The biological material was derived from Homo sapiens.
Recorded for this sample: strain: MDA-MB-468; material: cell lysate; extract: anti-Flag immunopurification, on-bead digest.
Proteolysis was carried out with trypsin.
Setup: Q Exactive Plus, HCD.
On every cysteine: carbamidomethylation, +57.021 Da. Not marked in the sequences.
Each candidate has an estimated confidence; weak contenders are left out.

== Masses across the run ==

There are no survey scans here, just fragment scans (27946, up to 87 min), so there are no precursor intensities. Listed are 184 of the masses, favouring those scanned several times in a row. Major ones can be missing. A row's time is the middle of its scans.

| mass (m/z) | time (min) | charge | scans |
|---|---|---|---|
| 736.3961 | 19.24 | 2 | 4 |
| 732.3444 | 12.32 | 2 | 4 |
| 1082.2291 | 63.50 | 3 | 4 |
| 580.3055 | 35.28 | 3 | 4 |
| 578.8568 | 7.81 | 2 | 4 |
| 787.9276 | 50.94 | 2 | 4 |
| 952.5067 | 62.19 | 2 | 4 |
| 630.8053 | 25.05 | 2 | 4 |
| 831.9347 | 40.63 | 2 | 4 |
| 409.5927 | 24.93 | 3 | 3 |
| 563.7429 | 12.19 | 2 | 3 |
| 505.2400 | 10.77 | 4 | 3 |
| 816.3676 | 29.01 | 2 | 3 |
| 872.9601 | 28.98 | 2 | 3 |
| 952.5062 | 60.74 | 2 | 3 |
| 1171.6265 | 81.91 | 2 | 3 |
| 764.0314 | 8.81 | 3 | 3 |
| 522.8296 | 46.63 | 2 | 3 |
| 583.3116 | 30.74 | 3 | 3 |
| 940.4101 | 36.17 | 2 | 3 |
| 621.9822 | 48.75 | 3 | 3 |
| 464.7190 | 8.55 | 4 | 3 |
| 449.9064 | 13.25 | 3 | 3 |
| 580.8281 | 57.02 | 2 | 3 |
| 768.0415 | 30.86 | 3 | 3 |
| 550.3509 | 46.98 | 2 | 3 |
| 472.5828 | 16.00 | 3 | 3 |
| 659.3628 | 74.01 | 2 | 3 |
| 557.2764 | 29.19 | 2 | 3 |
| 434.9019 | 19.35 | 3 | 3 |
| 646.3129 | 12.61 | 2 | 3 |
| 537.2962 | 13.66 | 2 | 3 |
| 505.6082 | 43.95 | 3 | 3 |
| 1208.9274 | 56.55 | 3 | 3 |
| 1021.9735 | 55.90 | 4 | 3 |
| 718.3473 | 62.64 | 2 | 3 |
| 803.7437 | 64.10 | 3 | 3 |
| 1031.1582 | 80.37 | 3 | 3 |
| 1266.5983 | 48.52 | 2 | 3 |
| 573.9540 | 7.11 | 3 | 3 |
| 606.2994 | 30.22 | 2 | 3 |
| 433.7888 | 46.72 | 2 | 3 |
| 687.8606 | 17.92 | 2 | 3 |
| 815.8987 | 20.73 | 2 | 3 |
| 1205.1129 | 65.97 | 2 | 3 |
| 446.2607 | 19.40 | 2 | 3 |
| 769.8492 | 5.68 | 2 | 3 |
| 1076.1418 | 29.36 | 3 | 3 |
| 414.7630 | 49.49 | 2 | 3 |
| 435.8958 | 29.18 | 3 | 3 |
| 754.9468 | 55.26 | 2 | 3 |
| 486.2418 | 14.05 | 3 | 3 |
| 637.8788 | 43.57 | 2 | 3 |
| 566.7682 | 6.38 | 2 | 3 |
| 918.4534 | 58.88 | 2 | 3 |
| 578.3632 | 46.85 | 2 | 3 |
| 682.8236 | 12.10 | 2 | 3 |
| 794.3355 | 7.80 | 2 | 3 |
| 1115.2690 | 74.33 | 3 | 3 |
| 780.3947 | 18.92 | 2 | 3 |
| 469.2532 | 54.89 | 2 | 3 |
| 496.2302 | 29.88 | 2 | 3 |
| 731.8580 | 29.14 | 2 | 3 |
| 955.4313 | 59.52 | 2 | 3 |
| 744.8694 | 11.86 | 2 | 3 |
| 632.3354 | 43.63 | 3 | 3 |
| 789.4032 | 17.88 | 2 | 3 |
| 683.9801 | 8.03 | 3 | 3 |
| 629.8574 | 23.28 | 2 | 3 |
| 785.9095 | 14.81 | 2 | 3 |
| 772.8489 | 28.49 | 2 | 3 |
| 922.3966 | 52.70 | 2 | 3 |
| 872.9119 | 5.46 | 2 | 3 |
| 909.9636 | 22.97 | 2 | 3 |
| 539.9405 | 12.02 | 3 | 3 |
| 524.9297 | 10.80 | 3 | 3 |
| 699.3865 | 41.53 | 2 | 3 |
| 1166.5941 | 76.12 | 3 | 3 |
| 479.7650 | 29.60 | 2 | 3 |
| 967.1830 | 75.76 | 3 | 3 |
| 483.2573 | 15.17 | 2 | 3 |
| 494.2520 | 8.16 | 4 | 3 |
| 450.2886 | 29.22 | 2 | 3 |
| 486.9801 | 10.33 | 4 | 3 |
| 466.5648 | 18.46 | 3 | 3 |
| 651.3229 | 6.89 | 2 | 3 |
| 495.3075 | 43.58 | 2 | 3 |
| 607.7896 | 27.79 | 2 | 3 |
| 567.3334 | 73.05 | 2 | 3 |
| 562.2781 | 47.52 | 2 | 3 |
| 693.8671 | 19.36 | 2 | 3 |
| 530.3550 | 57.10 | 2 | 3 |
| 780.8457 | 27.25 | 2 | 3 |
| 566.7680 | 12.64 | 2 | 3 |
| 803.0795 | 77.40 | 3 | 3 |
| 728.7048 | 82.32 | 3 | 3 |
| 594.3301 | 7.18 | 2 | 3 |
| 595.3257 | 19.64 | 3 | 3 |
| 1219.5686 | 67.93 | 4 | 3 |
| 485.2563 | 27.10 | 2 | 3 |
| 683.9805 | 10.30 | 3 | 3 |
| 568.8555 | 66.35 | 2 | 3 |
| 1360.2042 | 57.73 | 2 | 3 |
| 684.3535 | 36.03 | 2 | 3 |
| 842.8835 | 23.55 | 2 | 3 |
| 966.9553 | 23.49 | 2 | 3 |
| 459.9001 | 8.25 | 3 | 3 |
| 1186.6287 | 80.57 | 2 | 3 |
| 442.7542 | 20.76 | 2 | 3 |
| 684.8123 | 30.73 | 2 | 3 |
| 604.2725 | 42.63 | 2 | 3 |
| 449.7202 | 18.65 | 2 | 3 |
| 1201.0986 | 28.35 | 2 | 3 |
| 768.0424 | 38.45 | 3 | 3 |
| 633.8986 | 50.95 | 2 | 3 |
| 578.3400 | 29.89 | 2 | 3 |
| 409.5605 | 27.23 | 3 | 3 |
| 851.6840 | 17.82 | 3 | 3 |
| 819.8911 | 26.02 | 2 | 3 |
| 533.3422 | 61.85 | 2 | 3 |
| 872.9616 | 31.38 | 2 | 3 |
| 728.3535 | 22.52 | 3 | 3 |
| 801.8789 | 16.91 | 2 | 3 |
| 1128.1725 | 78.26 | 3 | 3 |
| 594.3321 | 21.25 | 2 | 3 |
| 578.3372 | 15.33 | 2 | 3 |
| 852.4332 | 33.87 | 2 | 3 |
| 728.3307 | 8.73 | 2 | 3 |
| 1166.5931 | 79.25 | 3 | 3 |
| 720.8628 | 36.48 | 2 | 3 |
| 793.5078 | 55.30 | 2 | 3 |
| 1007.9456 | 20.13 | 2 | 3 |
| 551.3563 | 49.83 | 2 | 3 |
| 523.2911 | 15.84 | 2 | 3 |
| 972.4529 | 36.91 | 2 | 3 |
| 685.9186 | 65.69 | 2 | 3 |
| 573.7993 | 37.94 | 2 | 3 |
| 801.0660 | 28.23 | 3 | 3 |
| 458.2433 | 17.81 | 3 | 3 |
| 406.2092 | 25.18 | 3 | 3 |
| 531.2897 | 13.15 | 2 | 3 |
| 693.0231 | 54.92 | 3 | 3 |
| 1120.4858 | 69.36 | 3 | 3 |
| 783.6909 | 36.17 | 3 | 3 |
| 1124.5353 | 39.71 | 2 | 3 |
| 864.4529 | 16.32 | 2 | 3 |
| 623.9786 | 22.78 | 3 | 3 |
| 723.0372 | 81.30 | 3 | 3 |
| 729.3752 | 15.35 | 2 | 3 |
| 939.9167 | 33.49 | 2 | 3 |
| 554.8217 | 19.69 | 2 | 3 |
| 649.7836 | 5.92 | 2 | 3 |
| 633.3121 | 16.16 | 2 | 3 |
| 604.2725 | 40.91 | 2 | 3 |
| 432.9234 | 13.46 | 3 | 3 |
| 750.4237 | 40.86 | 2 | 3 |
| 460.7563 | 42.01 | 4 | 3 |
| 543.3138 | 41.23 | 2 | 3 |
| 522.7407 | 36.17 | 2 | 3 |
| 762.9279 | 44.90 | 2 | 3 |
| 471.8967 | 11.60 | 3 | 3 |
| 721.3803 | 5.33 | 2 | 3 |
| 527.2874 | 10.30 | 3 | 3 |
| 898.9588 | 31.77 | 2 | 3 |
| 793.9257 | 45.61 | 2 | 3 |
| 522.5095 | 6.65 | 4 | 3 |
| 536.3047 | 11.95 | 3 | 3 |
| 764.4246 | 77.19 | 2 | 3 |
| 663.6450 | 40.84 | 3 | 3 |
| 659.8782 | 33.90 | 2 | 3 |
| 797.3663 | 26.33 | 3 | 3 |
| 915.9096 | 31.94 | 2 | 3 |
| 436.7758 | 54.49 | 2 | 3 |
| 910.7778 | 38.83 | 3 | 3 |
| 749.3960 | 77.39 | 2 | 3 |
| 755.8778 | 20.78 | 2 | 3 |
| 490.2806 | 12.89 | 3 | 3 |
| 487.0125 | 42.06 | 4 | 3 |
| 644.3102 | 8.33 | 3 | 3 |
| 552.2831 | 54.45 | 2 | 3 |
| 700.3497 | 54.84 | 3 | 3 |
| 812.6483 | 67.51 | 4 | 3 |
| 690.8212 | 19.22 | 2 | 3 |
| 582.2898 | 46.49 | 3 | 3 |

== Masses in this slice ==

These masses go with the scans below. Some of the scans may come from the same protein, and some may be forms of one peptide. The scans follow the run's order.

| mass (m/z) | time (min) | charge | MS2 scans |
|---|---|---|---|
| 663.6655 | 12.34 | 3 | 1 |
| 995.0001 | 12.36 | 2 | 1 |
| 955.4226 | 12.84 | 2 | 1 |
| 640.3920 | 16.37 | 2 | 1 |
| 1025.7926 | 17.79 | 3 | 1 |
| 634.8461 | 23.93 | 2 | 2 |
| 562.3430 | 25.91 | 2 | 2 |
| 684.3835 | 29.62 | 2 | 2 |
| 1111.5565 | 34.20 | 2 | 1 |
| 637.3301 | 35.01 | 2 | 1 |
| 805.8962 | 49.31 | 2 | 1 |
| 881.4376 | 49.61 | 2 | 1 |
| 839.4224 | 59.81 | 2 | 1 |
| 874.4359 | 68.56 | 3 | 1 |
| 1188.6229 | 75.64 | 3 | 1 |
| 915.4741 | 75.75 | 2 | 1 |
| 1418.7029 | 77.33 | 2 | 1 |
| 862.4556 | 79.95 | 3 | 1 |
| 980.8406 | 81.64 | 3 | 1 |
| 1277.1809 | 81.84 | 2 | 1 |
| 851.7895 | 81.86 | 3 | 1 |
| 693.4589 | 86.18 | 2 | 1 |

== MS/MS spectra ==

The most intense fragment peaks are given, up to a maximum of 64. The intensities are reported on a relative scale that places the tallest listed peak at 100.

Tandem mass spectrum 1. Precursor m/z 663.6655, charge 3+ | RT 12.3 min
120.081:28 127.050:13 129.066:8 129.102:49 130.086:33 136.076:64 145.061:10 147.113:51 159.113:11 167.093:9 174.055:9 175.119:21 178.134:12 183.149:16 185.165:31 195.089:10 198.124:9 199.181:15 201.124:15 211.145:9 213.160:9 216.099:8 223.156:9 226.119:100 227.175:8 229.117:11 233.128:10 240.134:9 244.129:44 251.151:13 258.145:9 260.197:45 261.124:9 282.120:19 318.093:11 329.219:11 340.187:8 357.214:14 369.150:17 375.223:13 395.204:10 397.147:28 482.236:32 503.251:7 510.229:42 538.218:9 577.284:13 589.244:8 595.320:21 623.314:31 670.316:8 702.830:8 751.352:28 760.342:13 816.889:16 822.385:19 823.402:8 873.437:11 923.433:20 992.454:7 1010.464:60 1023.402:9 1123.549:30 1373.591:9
Leading candidate: GSVILDSGHLSTASSSDDLK, 0.99
Protein: Unconventional myosin-XVIIIa (MYO18A, Q92614)
Interpreted peaks:
y1: 147.11
y2: 260.20
y3: 375.22
y5: 577.28
y7: 751.35
y8: 822.39
y9: 923.43
y10: 1010.46
y11: 1123.55
y14^2: 702.83
y15^2: 760.34
y16^2: 816.89
y17^2: 873.44
b2: 145.06
b3: 244.13
b4: 357.21
y1-18: 129.10
y1-17: 130.09
y10-18: 992.45
b2-18: 127.05
b3-18: 226.12
a4: 329.22
int. GH-28: 167.09
int. VI-28: 185.17
int. GH: 195.09
int. IL-28: 199.18
int. LS: 201.12
int. VI: 213.16
int. HL-28: 223.16
int. IL: 227.18
int. LD: 229.12
int. HL: 251.15
int. SGH: 282.12
int. SDD: 318.09
int. SGHL: 395.20
int. DSGH: 397.15

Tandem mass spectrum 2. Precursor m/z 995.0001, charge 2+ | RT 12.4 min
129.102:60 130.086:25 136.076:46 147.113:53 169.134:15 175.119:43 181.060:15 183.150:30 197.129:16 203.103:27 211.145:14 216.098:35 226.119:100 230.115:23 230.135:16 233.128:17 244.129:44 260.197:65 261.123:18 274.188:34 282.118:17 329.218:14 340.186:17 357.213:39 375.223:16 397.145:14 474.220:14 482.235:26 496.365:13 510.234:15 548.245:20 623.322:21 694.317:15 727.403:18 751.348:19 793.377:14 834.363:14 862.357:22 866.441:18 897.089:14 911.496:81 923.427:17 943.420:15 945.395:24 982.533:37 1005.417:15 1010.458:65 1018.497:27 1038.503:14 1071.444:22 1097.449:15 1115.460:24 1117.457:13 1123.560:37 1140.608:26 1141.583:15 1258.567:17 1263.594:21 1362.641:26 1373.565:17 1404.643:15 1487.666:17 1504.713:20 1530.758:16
The same neutral mass as scan 1, at another charge and at about the same time. Shared peaks include that scan's b4, y1, y2, y3, y7, y9, y10 and y11.
Leading candidate: GSVILDSGHLSTASSSDDLK, 0.99
Protein: Unconventional myosin-XVIIIa (MYO18A, Q92614)
Interpreted peaks:
y1: 147.11
y2: 260.20
y3: 375.22
y7: 751.35
y9: 923.43
y10: 1010.46
y11: 1123.56
y14: 1404.64
b3: 244.13
b4: 357.21
b9: 866.44
y1-18: 129.10
y1-17: 130.09
y14-17^2: 694.32
b3-18: 226.12
a4: 329.22
int. SGH: 282.12
int. DSGH: 397.15

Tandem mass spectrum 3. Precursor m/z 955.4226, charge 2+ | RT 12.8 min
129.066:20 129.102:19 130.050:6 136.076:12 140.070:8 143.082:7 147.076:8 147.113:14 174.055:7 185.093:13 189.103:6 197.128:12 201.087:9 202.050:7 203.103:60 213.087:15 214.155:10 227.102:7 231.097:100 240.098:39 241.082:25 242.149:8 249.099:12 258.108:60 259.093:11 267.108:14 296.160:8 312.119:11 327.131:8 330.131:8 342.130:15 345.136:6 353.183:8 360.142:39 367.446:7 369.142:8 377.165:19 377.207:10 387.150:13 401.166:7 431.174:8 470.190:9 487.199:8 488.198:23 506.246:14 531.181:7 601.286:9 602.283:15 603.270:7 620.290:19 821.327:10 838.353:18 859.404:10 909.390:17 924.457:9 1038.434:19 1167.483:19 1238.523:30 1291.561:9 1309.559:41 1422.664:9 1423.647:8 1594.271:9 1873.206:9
Leading candidate: TEEQIAAEEAW[+31.9898]NETEK, 0.90
Protein: Unconventional myosin-XVIIIa (MYO18A, Q92614)
Interpreted peaks:
y1: 147.11
y3: 377.21
y4: 506.25
y5: 620.29
y6: 838.35
y7: 909.39
y8: 1038.43
y9: 1167.48
y10: 1238.52
y11: 1309.56
y12: 1422.66
b2: 231.10
b3: 360.14
b4: 488.20
b5: 601.29
y1-18: 129.10
y5-18: 602.28
y5-17: 603.27
y6-17: 821.33
y11-18: 1291.56
b2-18: 213.09
b3-18: 342.13
b4-18: 470.19
a2: 203.10
int. AA: 143.08
int. AE: 201.09
int. QI-28: 214.16
int. EQ-18: 240.10
int. EE-18: 241.08
int. QI: 242.15
int. EQ: 258.11
int. EE: 259.09
int. AEE-18: 312.12
int. AEE: 330.13
int. EEQ-18: 369.14
int. EEQ: 387.15
int. AAEE: 401.17

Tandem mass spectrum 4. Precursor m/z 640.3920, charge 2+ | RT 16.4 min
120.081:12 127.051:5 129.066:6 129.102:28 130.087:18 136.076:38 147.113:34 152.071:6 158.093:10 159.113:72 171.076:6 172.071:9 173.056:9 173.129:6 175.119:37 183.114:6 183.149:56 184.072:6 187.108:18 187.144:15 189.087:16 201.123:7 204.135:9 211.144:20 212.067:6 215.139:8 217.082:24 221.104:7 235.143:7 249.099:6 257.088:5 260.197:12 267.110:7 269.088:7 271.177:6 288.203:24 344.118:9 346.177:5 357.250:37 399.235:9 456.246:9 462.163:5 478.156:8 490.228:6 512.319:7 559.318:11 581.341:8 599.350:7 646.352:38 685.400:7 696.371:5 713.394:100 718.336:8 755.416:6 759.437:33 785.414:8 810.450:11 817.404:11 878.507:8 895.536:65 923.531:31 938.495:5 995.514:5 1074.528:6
Leading candidate: RLEISNPIPIK, 0.99
Protein: Unconventional myosin-XVIIIa (MYO18A, Q92614)
Interpreted peaks:
y1: 147.11
y2: 260.20
y3: 357.25
b3: 399.24
b4: 512.32
b5: 599.35
b6: 713.39
b7: 810.45
b8: 923.53
y1-18: 129.10
y1-17: 130.09
b5-18: 581.34
b6-17: 696.37
a6: 685.40
a8: 895.54

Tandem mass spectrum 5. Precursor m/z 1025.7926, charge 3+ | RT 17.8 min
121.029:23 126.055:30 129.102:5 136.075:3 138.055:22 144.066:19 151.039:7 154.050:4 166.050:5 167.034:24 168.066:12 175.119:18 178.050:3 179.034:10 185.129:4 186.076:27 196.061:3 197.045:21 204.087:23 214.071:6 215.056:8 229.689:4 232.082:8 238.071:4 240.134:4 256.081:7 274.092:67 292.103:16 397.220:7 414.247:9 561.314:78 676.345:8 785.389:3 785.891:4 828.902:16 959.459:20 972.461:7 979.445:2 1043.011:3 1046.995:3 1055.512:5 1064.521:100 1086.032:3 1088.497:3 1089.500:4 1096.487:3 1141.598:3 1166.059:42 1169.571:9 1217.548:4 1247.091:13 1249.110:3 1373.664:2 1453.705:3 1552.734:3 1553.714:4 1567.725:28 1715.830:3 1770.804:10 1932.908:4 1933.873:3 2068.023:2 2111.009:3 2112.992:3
Leading candidate: LAGTESPVREEPGEDFPAAR and O-linked sugar of composition HexNAc1Hex1NeuAc2 (+947.323 Da), position not fixed by the fragments, 0.90
Protein: Transferrin receptor protein 1 (TFRC, P02786)
Interpreted peaks:
y1: 175.12
y4: 414.25
y5: 561.31
y6: 676.35
y9: 959.46
y10: 1088.50
y11: 1217.55
y14^2: 785.39
y15^2: 828.90
y18^2: 972.46
b2: 185.13
b11: 1169.57
b15: 1567.73
y4-17: 397.22
y14-17: 1552.73
HexNAc fragment: 138.06
HexNAc fragment: 144.07
HexNAc-2H2O: 168.07
HexNAc-H2O: 186.08
HexNAc: 204.09
NeuAc-H2O: 274.09
NeuAc: 292.10
Y0^2: 1064.52
Y1^2: 1166.06
int. PAA: 240.13
y14^2 isotope: 785.89
y10 isotope: 1089.50

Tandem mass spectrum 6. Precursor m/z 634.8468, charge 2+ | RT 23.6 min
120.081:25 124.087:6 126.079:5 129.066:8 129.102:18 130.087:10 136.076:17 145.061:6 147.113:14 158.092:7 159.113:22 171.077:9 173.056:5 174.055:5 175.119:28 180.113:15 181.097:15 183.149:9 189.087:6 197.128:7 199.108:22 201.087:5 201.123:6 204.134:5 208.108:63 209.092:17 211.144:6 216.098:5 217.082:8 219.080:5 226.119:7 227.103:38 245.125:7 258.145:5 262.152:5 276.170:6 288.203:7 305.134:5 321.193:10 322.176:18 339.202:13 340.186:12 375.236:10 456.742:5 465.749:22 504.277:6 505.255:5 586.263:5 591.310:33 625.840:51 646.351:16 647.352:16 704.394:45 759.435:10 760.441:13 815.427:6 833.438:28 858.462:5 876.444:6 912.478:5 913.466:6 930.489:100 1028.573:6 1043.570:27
Leading candidate: QPIPELSELSR, 0.99
Protein: Unconventional myosin-XVIIIa (MYO18A, Q92614)
Interpreted peaks:
y1: 175.12
y2: 262.15
y3: 375.24
y4: 504.28
y5: 591.31
y6: 704.39
y7: 833.44
y8: 930.49
y8^2: 465.75
y9: 1043.57
b2: 226.12
b3: 339.20
y1-17: 158.09
y2-17: 245.13
y7-18: 815.43
y8-18: 912.48
y8-17: 913.47
y8-18^2: 456.74
b2-18: 208.11
b2-17: 209.09
b3-18: 321.19
b3-17: 322.18
b8-18: 876.44
precursor-18^2: 625.84
int. PI-28: 183.15
int. SE-28: 189.09
int. PE-28: 199.11
int. LS: 201.12
int. PI: 211.14
int. SE: 217.08
int. PE: 227.10
int. IPE: 340.19

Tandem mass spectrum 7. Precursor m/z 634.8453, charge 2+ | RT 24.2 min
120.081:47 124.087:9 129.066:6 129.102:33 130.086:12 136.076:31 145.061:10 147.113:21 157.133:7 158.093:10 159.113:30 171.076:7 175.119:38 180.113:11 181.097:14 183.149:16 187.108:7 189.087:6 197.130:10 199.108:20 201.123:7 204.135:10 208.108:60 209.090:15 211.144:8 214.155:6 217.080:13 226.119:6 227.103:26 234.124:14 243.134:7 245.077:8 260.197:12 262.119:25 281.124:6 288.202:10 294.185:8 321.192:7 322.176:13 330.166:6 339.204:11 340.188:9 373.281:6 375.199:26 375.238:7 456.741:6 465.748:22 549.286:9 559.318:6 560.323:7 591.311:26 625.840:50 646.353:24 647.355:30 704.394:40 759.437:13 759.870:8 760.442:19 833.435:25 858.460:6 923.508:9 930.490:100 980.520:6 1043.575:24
The same precursor as scan 6. Shared peaks include that scan's y1, y3, y5, y6, y7, y8, y8^2 and y9.
Leading candidate: QPIPELSELSR, 0.99
Protein: Unconventional myosin-XVIIIa (MYO18A, Q92614)
Interpreted peaks:
y1: 175.12
y3: 375.24
y5: 591.31
y6: 704.39
y7: 833.44
y8: 930.49
y8^2: 465.75
y9: 1043.58
b2: 226.12
b3: 339.20
y1-17: 158.09
y8-18^2: 456.74
b2-18: 208.11
b2-17: 209.09
b3-18: 321.19
b3-17: 322.18
precursor-18^2: 625.84
int. PI-28: 183.15
int. SE-28: 189.09
int. PE-28: 199.11
int. LS: 201.12
int. PI: 211.14
int. SE: 217.08
int. PE: 227.10
int. EL: 243.13
int. ELS: 330.17
int. IPE: 340.19

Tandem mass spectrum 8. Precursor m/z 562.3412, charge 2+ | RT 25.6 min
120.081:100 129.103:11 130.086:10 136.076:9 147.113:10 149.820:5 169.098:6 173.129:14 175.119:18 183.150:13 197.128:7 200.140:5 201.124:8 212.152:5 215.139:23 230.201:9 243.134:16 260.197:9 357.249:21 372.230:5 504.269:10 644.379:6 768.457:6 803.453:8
Against scan 4, this peptide measures about 156.10 Da lighter. Recurring here: that scan's y1, y2 and y3. Moved by the same mass: that scan's b3 to 243.13 (b2 here).
Leading candidate: LEISNPIPIK, 0.99
Protein: Unconventional myosin-XVIIIa (MYO18A, Q92614)
Interpreted peaks:
y1: 147.11
y2: 260.20
y3: 357.25
y7: 768.46
b2: 243.13
y1-18: 129.10
y1-17: 130.09
a2: 215.14

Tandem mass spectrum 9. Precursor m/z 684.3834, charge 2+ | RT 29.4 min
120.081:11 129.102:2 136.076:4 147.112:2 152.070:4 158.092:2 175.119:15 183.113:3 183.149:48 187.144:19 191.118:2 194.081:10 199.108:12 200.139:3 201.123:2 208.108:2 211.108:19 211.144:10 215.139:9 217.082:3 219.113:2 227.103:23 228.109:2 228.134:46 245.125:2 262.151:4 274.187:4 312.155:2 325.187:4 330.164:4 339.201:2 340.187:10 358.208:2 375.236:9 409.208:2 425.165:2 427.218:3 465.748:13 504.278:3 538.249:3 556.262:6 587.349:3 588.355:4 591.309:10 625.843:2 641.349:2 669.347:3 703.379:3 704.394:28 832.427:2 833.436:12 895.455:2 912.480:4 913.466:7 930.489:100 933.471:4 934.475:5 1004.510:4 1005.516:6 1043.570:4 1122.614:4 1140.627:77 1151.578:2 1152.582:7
Compared with scan 6, the neutral mass is about 99.07 Da heavier. The peaks in common include scan 6's y3, y4, y5, y6, y7, y8, y8^2 and y9. Moved by the same mass: that scan's b2 to 325.19 (b3 here).
Leading candidate: VQPIPELSELSR, 0.99
Protein: Unconventional myosin-XVIIIa (MYO18A, Q92614)
Interpreted peaks:
y1: 175.12
y2: 262.15
y3: 375.24
y4: 504.28
y5: 591.31
y6: 704.39
y7: 833.44
y8: 930.49
y8^2: 465.75
y9: 1043.57
y10: 1140.63
b2: 228.13
b3: 325.19
y1-17: 158.09
y2-17: 245.13
y3-17: 358.21
y8-18: 912.48
y8-17: 913.47
y10-18: 1122.61
y11-18^2: 625.84
b2-17: 211.11
a2: 200.14
int. LS-18: 183.11
int. PI-28: 183.15
int. PE-28: 199.11
int. LS: 201.12
int. PI: 211.14
int. SE: 217.08
int. PE: 227.10
int. ELS-18: 312.16
int. ELS: 330.16
int. QPI: 339.20
int. IPE: 340.19
int. PELS: 427.22
int. PELSE: 556.26
int. PELSEL: 669.35

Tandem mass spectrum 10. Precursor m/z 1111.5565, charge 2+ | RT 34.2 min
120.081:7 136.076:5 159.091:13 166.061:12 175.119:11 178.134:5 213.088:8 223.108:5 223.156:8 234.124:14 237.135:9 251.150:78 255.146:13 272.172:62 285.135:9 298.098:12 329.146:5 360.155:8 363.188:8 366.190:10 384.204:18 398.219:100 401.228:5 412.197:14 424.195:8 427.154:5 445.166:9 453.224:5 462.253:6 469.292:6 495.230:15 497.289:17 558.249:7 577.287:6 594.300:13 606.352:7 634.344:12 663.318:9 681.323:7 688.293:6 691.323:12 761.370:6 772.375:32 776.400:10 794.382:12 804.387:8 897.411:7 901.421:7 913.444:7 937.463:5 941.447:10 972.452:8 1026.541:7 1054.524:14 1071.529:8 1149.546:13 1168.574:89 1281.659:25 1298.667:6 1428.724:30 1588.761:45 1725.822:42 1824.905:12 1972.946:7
Leading candidate: LHFVHCFLPVAEGWAGEPR, 0.99
Protein: Unconventional myosin-XVIIIa (MYO18A, Q92614)
Interpreted peaks:
y1: 175.12
y2: 272.17
y7: 772.38
y8: 901.42
y9: 972.45
y10: 1071.53
y11: 1168.57
y12: 1281.66
y13: 1428.72
y14: 1588.76
y15: 1725.82
y16: 1824.91
b2: 251.15
b3: 398.22
b4: 497.29
b5: 634.34
b6: 794.38
b7: 941.45
b8: 1054.52
y2-17: 255.15
a2: 223.16
a4: 469.29
a5: 606.35
a7: 913.44
a8: 1026.54
int. VH: 237.14
int. HF: 285.14
int. HC: 298.10
int. HFV: 384.20
int. HCF: 445.17
int. HCFL: 558.25
F immonium: 120.08
W immonium: 159.09

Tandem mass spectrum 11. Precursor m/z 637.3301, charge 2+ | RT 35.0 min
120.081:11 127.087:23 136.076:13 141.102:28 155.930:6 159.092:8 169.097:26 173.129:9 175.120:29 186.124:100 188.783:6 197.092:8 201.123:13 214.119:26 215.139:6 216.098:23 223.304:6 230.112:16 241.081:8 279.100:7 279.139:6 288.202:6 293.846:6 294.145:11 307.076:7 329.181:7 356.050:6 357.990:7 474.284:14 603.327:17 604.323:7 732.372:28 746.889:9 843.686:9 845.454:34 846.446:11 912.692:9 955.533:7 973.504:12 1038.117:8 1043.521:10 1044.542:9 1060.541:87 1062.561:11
Leading candidate: NVSQLEEWLR, 0.99
Protein: Unconventional myosin-Va (MYO5A, Q9Y4I1)
Interpreted peaks:
y1: 175.12
y2: 288.20
y3: 474.28
y4: 603.33
y5: 732.37
y6: 845.45
y7: 973.50
y8: 1060.54
b2: 214.12
y8-17: 1043.52
b2-17: 197.09
a2: 186.12
int. SQ: 216.10
int. SQL: 329.18
W immonium: 159.09

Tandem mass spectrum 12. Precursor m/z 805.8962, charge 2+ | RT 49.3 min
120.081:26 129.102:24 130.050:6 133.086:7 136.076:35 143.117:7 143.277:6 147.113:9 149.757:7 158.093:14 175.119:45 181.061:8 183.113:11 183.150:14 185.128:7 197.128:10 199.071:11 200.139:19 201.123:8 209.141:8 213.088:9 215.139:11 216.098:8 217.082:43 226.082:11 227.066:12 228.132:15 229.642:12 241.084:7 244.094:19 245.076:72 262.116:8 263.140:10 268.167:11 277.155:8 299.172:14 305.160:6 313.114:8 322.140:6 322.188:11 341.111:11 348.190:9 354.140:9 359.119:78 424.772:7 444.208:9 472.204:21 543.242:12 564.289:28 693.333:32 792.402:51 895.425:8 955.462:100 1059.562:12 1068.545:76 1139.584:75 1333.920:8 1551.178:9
Leading candidate: DENLALYVENQFR, 0.99
Protein: Transferrin receptor protein 1 (TFRC, P02786)
Interpreted peaks:
y1: 175.12
y2: 322.19
y4: 564.29
y5: 693.33
y6: 792.40
y7: 955.46
y8: 1068.55
y9: 1139.58
b2: 245.08
b3: 359.12
b4: 472.20
b5: 543.24
y1-17: 158.09
y2-17: 305.16
b2-18: 227.07
b3-18: 341.11
a2: 217.08
a4: 444.21
int. LA: 185.13
int. NL-28: 200.14
int. EN-28: 216.10
int. EN-18: 226.08
int. NL: 228.13
int. EN: 244.09
int. YV: 263.14
int. LY: 277.16
int. NLA: 299.17
int. ALY: 348.19
F immonium: 120.08
Y immonium: 136.08

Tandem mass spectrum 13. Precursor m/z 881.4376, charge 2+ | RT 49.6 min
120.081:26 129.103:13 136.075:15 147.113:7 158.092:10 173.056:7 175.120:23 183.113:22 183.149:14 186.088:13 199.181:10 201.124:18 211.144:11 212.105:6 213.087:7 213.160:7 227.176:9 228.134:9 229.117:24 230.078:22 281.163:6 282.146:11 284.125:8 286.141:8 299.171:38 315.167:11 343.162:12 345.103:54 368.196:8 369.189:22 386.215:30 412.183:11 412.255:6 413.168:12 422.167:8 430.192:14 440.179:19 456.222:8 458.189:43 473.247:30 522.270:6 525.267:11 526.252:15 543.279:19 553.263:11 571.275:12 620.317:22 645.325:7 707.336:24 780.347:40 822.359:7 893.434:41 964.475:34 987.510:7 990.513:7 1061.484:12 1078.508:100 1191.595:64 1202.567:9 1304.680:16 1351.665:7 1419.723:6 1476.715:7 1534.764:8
Leading candidate: LDGGDIINALCFSPNR, 0.99
Protein: Small ribosomal subunit protein RACK1 (RACK1, P63244)
Interpreted peaks:
y1: 175.12
y3: 386.22
y4: 473.25
y5: 620.32
y6: 780.35
y7: 893.43
y8: 964.48
y9: 1078.51
y10: 1191.60
y11: 1304.68
y12: 1419.72
y13: 1476.72
b2: 229.12
b3: 286.14
b4: 343.16
b5: 458.19
b6: 571.28
y1-17: 158.09
y3-17: 369.19
y4-17: 456.22
y9-17: 1061.48
b5-18: 440.18
b6-18: 553.26
a2: 201.12
a4: 315.17
a5: 430.19
a6: 543.28
int. DG: 173.06
int. NA: 186.09
int. II-28: 199.18
int. PN: 212.11
int. II: 227.18
int. IN: 228.13
int. DGG: 230.08
int. INA: 299.17
int. DGGD: 345.10
int. IINA: 412.26
F immonium: 120.08

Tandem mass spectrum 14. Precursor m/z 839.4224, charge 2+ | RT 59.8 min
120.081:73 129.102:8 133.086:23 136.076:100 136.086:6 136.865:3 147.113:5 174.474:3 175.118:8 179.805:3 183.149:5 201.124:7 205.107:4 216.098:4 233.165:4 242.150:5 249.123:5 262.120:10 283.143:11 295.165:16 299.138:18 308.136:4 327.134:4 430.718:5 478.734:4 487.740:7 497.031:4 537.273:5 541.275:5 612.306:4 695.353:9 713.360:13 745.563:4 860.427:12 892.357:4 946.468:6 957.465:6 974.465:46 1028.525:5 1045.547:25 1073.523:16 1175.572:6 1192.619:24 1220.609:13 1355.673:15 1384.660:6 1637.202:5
Leading candidate: RPASEATFNVFYYL, 0.99
Protein: Unconventional myosin-XVIIIa (MYO18A, Q92614)
Interpreted peaks:
y2: 295.17
b5: 541.28
b6: 612.31
b7: 713.36
b8: 860.43
b8^2: 430.72
b9: 974.47
b9^2: 487.74
b10: 1073.52
b10^2: 537.27
b11: 1220.61
b7-18: 695.35
b9-18^2: 478.73
a10: 1045.55
a11: 1192.62
int. TF: 249.12
int. FN: 262.12
int. YY-28: 299.14
int. YY: 327.13
F immonium: 120.08
Y immonium: 136.08

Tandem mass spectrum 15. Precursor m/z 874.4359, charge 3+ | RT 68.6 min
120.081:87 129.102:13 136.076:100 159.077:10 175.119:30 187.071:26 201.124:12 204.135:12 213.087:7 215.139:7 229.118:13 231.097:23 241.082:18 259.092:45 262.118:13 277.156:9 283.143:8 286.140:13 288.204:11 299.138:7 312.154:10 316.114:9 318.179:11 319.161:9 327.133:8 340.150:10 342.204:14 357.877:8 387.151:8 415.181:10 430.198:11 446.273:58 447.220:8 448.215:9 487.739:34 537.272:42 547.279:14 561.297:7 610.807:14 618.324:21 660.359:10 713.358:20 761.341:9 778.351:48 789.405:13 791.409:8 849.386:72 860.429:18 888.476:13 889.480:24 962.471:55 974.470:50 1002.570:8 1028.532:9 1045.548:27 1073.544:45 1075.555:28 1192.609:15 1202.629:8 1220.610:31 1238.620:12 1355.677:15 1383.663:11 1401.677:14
Relative to scan 14, this peptide measures about 943.46 Da heavier. Recurring here: scan 14's b7, b8, b9, b9^2, b10, b10^2 and b11. Moved by the same mass: scan 14's y2 to 1238.62 (y11 here).
Leading candidate: RPASEATFNVFYYLLACGDGTLR, 0.99
Protein: Unconventional myosin-XVIIIa (MYO18A, Q92614)
Interpreted peaks:
y1: 175.12
y2: 288.20
y4: 446.27
y5: 561.30
y6: 618.32
y7: 778.35
y8: 849.39
y9: 962.47
y10: 1075.56
y11: 1238.62
y12: 1401.68
b7: 713.36
b8: 860.43
b9: 974.47
b9^2: 487.74
b10: 1073.54
b10^2: 537.27
b11: 1220.61
b11^2: 610.81
b12: 1383.66
a10: 1045.55
a11: 1192.61
a12: 1355.68
int. AS: 159.08
int. TL: 215.14
int. FN: 262.12
int. YL: 277.16
int. YY-28: 299.14
int. YY: 327.13
F immonium: 120.08
Y immonium: 136.08

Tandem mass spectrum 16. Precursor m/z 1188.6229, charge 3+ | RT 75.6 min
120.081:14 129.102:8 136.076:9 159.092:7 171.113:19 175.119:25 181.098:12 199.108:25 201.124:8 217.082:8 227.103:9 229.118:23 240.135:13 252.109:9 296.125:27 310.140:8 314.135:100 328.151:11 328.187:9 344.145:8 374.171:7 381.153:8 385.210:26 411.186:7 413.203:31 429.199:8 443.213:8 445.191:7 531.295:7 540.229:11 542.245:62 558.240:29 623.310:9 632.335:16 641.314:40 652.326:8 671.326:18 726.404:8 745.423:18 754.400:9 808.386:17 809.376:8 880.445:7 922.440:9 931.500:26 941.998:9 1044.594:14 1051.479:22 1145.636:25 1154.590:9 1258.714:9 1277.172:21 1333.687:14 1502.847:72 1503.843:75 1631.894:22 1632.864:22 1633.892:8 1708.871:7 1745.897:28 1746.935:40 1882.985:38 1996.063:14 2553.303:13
Leading candidate: GSIPTDVEVLPTETEIHNEPFLTLWLTQVER, 0.99
Protein: Proliferation marker protein Ki-67 (MKI67, P46013)
Interpreted peaks:
y1: 175.12
y4: 531.30
y5: 632.34
y6: 745.42
y7: 931.50
y8: 1044.59
y9: 1145.64
y10: 1258.71
y12: 1502.85
y13: 1631.89
y14: 1745.90
y15: 1882.99
y15^2: 942.00
y16: 1996.06
y21: 2553.30
y21^2: 1277.17
y22^2: 1333.69
b3-18: 240.14
b7-18: 652.33
b9-18: 880.45
int. PTD-18: 296.13
int. PTE-18: 310.14
int. PTD: 314.14
int. PTE: 328.15
int. VEV: 328.19
int. DVE: 344.15
int. EPF: 374.17
int. HNE: 381.15
int. PTDV: 413.20
int. PTET: 429.20
int. DVEV: 443.21
int. TDVE: 445.19
int. PTDVE: 542.25
int. PTETE: 558.24
int. PTDVEV: 641.31
int. PTETEI: 671.33
F immonium: 120.08
W immonium: 159.09
y12 isotope: 1503.84

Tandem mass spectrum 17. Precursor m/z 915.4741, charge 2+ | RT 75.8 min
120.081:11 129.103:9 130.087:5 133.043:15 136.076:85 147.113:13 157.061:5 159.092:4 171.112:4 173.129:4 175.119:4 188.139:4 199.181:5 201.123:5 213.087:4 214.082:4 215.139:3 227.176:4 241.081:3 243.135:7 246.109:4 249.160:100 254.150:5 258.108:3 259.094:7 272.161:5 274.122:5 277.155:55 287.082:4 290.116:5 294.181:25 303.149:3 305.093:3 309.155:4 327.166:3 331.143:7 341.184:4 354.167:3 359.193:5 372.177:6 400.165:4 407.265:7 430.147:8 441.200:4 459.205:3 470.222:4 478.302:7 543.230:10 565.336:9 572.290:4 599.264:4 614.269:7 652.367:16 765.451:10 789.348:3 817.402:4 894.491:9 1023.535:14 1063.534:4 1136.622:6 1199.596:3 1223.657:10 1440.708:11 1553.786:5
Leading candidate: YLLGCSLEELSSAIFK, 0.99
Protein: Unconventional myosin-XVIIIa (MYO18A, Q92614)
Interpreted peaks:
y1: 147.11
y2: 294.18
y3: 407.27
y4: 478.30
y5: 565.34
y6: 652.37
y7: 765.45
y8: 894.49
y9: 1023.54
y10: 1136.62
y11: 1223.66
y13: 1440.71
y14: 1553.79
b2: 277.16
y1-18: 129.10
y1-17: 130.09
a2: 249.16
int. LG: 171.11
int. SL-28: 173.13
int. LL-28: 199.18
int. SL: 201.12
int. LE-28: 215.14
int. LL: 227.18
int. EE-18: 241.08
int. LE: 243.14
int. SSA: 246.11
int. SAI-18: 254.15
int. EE: 259.09
int. SAI: 272.16
int. GCS-18: 287.08
int. GCS: 305.09
int. LGC: 331.14
int. LEE-18: 354.17
int. LSSA: 359.19
int. LEE: 372.18
int. SLEE: 459.21
F immonium: 120.08
C(cam) immonium: 133.04
Y immonium: 136.08

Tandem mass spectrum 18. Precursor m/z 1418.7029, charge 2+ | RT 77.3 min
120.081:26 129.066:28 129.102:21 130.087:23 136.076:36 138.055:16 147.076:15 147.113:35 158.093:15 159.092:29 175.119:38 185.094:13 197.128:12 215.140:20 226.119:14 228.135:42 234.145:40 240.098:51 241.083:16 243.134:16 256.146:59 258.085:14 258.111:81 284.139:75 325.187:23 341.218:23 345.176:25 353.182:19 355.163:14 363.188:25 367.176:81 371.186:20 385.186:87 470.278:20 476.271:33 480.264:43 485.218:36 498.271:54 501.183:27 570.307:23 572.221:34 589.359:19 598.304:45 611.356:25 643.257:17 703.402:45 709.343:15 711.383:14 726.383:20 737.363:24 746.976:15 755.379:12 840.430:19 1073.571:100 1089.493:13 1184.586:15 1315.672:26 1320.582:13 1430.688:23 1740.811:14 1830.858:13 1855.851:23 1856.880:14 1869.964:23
Leading candidate: EQIPWTLIDFYDNQPCINLIESK, 0.99
Protein: Unconventional myosin-Va (MYO5A, Q9Y4I1)
Interpreted peaks:
y1: 147.11
y2: 234.15
y3: 363.19
y4: 476.27
y5: 589.36
y6: 703.40
y9: 1073.57
y11: 1315.67
y12: 1430.69
y14: 1740.81
y15: 1855.85
b2: 258.11
b3: 371.19
b6: 755.38
y1-18: 129.10
y1-17: 130.09
y3-18: 345.18
y10-17: 1184.59
b2-18: 240.10
b2-17: 241.08
b3-18: 353.18
b6-18: 737.36
int. TL-18: 197.13
int. TL: 215.14
int. QP: 226.12
int. IN: 228.14
int. IE: 243.13
int. PW-28: 256.15
int. PW: 284.14
int. INL: 341.22
int. PWT-18: 367.18
int. PWT: 385.19
int. PCIN: 485.22
int. IPWT: 498.27
int. PCINL: 598.30
int. PWTLI: 611.36
int. PCINLI: 711.38
int. PWTLID: 726.38
F immonium: 120.08
Y immonium: 136.08
W immonium: 159.09

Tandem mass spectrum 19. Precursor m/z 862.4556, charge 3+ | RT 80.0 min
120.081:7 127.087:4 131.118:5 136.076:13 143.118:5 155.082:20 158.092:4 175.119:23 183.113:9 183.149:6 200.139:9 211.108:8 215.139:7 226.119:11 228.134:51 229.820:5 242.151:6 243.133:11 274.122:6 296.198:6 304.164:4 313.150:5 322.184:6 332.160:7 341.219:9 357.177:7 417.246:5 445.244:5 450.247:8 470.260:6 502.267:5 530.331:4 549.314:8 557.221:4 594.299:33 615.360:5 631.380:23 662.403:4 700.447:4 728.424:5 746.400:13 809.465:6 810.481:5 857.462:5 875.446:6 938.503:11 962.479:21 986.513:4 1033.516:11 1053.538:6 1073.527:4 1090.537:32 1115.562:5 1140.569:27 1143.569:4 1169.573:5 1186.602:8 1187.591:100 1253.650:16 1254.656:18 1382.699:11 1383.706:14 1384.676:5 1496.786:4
Leading candidate: GLLW[+31.9898]LLEEEALVPGASEDTLLER, 0.85
Protein: Unconventional myosin-XVIIIa (MYO18A, Q92614)
Interpreted peaks:
y1: 175.12
y2: 304.16
y3: 417.25
y4: 530.33
y5: 631.38
y6: 746.40
y7: 875.45
y8: 962.48
y9: 1033.52
y10: 1090.54
y11: 1187.59
y11^2: 594.30
b4: 502.27
b8: 986.51
b9: 1115.56
b10: 1186.60
y1-17: 158.09
y11-18: 1169.57
a2: 143.12
int. PG-28: 127.09
int. PG: 155.08
int. TL: 215.14
int. PGA: 226.12
int. LE: 243.13
int. PGAS: 313.15
int. LW[+31.9898]: 332.16
int. LLW[+31.9898]: 445.24
int. PGASED: 557.22

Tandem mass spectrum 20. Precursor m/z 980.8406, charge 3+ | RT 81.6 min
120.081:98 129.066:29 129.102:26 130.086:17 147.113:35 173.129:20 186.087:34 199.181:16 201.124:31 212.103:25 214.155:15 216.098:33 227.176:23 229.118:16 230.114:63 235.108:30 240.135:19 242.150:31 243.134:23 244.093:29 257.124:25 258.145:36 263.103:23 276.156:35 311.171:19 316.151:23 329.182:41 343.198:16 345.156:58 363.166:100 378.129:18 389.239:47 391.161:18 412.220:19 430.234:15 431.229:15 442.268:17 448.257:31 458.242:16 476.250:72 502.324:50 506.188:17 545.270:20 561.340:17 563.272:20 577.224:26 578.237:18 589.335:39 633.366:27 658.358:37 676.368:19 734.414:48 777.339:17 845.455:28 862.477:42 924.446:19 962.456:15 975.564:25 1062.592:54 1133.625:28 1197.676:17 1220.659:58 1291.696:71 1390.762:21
Leading candidate: FSQILSLDFDQAGQVASASIQTMLLEK, 0.99
Protein: Unconventional myosin-XVIIIa (MYO18A, Q92614)
Interpreted peaks:
y1: 147.11
y2: 276.16
y3: 389.24
y4: 502.32
y5: 633.37
y6: 734.41
y7: 862.48
y8: 975.56
y9: 1062.59
y10: 1133.63
y11: 1220.66
y12: 1291.70
y13: 1390.76
b2: 235.11
b3: 363.17
b4: 476.25
b5: 589.34
b6: 676.37
y1-18: 129.10
y1-17: 130.09
y2-18: 258.15
b3-18: 345.16
b4-18: 458.24
b6-18: 658.36
a4: 448.26
a5: 561.34
int. AG: 129.07
int. LS-28: 173.13
int. GQ: 186.09
int. IL-28: 199.18
int. LS: 201.12
int. QT-18: 212.10
int. QI-28: 214.16
int. SQ: 216.10
int. IL: 227.18
int. LD: 229.12
int. QT: 230.11
int. QI: 242.15
int. LE: 243.13
int. DQ: 244.09
int. QAG: 257.12
int. DF: 263.10
int. SQI-18: 311.17
int. SLD: 316.15
int. SQI: 329.18
int. IQT: 343.20
int. DFD: 378.13
int. FDQ: 391.16
int. SIQT: 430.23
int. SQIL: 442.27
int. DFDQ: 506.19
F immonium: 120.08

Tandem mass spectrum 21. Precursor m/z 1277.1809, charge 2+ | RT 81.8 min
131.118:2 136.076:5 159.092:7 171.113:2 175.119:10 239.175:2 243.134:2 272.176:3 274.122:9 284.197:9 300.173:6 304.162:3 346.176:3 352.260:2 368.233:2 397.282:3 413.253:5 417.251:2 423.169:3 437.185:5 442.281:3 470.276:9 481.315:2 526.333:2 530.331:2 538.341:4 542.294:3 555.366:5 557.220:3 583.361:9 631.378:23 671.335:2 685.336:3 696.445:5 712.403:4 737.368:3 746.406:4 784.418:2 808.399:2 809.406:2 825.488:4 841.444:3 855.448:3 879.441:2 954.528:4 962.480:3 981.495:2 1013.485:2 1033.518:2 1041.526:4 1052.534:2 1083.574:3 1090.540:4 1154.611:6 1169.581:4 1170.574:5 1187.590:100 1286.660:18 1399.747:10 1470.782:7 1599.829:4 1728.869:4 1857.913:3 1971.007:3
Compared with scan 19, the neutral mass is about 32.00 Da lighter. Recurring here: scan 19's y3, y4, y5, y6, y8, y9, y10 and y11. Moved by the same mass: scan 19's b4 to 470.28, b8 to 954.53, b9 to 1083.57, b10 to 1154.61.
Leading candidate: GLLWLLEEEALVPGASEDTLLER, 0.99
Protein: Unconventional myosin-XVIIIa (MYO18A, Q92614)
Interpreted peaks:
y1: 175.12
y2: 304.16
y3: 417.25
y4: 530.33
y5: 631.38
y6: 746.41
y8: 962.48
y9: 1033.52
y10: 1090.54
y11: 1187.59
y12: 1286.66
y13: 1399.75
y14: 1470.78
y15: 1599.83
y16: 1728.87
y17: 1857.91
y18: 1971.01
b2: 171.11
b3: 284.20
b4: 470.28
b5: 583.36
b6: 696.45
b7: 825.49
b8: 954.53
b9: 1083.57
b10: 1154.61
y11-18: 1169.58
y11-17: 1170.57
a4: 442.28
a5: 555.37
int. LE: 243.13
int. LW-28: 272.18
int. LW: 300.17
int. LLW: 413.25
int. PGASED: 557.22
W immonium: 159.09

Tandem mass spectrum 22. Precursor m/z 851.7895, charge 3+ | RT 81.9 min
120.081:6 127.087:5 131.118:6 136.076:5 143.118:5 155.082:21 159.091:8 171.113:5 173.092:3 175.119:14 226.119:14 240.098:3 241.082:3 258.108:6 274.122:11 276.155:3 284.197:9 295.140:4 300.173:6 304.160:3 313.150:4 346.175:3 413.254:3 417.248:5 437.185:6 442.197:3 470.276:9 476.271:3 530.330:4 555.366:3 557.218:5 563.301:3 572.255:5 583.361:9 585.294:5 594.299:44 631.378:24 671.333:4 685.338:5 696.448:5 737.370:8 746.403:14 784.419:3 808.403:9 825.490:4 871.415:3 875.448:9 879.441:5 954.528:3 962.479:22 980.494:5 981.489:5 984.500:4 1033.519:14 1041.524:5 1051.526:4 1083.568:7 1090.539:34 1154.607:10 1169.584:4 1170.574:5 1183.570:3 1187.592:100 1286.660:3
The same neutral mass as scan 21, at another charge and at about the same time. Shared peaks include scan 21's y4, y5, y6, y8, y9, y10, y11 and y12.
Leading candidate: GLLWLLEEEALVPGASEDTLLER, 0.99
Protein: Unconventional myosin-XVIIIa (MYO18A, Q92614)
Interpreted peaks:
y1: 175.12
y2: 304.16
y3: 417.25
y4: 530.33
y5: 631.38
y6: 746.40
y7: 875.45
y8: 962.48
y9: 1033.52
y10: 1090.54
y11: 1187.59
y11^2: 594.30
y12: 1286.66
b2: 171.11
b3: 284.20
b4: 470.28
b5: 583.36
b6: 696.45
b7: 825.49
b8: 954.53
b9: 1083.57
b10: 1154.61
y11-18: 1169.58
y11-17: 1170.57
y11-18^2: 585.29
a2: 143.12
a5: 555.37
int. PG-28: 127.09
int. PG: 155.08
int. PGA: 226.12
int. LW: 300.17
int. PGAS: 313.15
int. LLW: 413.25
int. PGASE: 442.20
int. PGASED: 557.22
W immonium: 159.09
Probably mixed in: LCYVALDFEQEMATAASSSSLEK (3+), giving b2 274.12, y2 276.16, b3 437.19, y4 476.27, y5 563.30, y7 737.37, y8 808.40, y9 879.44, y10 980.49, y11 1051.53

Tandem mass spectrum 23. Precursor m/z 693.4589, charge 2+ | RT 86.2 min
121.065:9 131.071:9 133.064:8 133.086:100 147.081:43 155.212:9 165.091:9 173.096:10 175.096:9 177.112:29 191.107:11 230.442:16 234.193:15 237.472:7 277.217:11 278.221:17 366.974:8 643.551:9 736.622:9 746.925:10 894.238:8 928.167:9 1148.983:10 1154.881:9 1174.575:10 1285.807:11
Leading candidate: none found

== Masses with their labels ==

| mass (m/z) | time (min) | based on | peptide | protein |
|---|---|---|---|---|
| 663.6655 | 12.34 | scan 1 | GSVILDSGHLSTASSSDDLK | MYO18A |
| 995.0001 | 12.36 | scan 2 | GSVILDSGHLSTASSSDDLK | MYO18A |
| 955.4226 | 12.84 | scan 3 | TEEQIAAEEAW[+31.9898]NETEK | MYO18A |
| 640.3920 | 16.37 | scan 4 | RLEISNPIPIK | MYO18A |
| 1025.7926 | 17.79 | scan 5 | LAGTESPVREEPGEDFPAAR with O-linked sugar of composition HexNAc1Hex1NeuAc2 (+947.323 Da); the site is not settled | TFRC |
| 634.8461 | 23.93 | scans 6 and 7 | QPIPELSELSR | MYO18A |
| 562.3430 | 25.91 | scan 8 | LEISNPIPIK | MYO18A |
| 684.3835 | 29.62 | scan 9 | VQPIPELSELSR | MYO18A |
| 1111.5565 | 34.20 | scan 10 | LHFVHCFLPVAEGWAGEPR | MYO18A |
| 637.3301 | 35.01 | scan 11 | NVSQLEEWLR | MYO5A |
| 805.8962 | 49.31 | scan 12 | DENLALYVENQFR | TFRC |
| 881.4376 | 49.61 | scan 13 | LDGGDIINALCFSPNR | RACK1 |
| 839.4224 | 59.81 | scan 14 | RPASEATFNVFYYL | MYO18A |
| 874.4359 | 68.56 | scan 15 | RPASEATFNVFYYLLACGDGTLR | MYO18A |
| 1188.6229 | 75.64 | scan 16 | GSIPTDVEVLPTETEIHNEPFLTLWLTQVER | MKI67 |
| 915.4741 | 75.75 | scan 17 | YLLGCSLEELSSAIFK | MYO18A |
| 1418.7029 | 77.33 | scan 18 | EQIPWTLIDFYDNQPCINLIESK | MYO5A |
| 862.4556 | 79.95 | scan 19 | GLLW[+31.9898]LLEEEALVPGASEDTLLER | MYO18A |
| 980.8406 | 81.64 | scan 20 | FSQILSLDFDQAGQVASASIQTMLLEK | MYO18A |
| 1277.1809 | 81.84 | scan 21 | GLLWLLEEEALVPGASEDTLLER | MYO18A |
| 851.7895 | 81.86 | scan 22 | GLLWLLEEEALVPGASEDTLLER | MYO18A |
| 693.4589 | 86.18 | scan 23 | unknown | - |

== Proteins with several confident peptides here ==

- Scans 1, 2, 3, 4, 6, 7, 8, 9, 10, 14, 15, 17, 19, 20, 21 and 22: 12 peptides of Unconventional myosin-XVIIIa (MYO18A, Q92614). These scans cover residues 59-69, 88-107, 307-318, 336-351, 556-582, 588-610, 700-715, 878-900 and 1041-1059 of its 2054 residues.
- Scans 5 and 12: 2 peptides of Transferrin receptor protein 1 (TFRC, P02786). These scans cover residues 101-120 and 162-174 of its 760 residues.
- Scans 11 and 18: 2 peptides of Unconventional myosin-Va (MYO5A, Q9Y4I1). These scans cover residues 480-502 and 1722-1731 of its 1855 residues.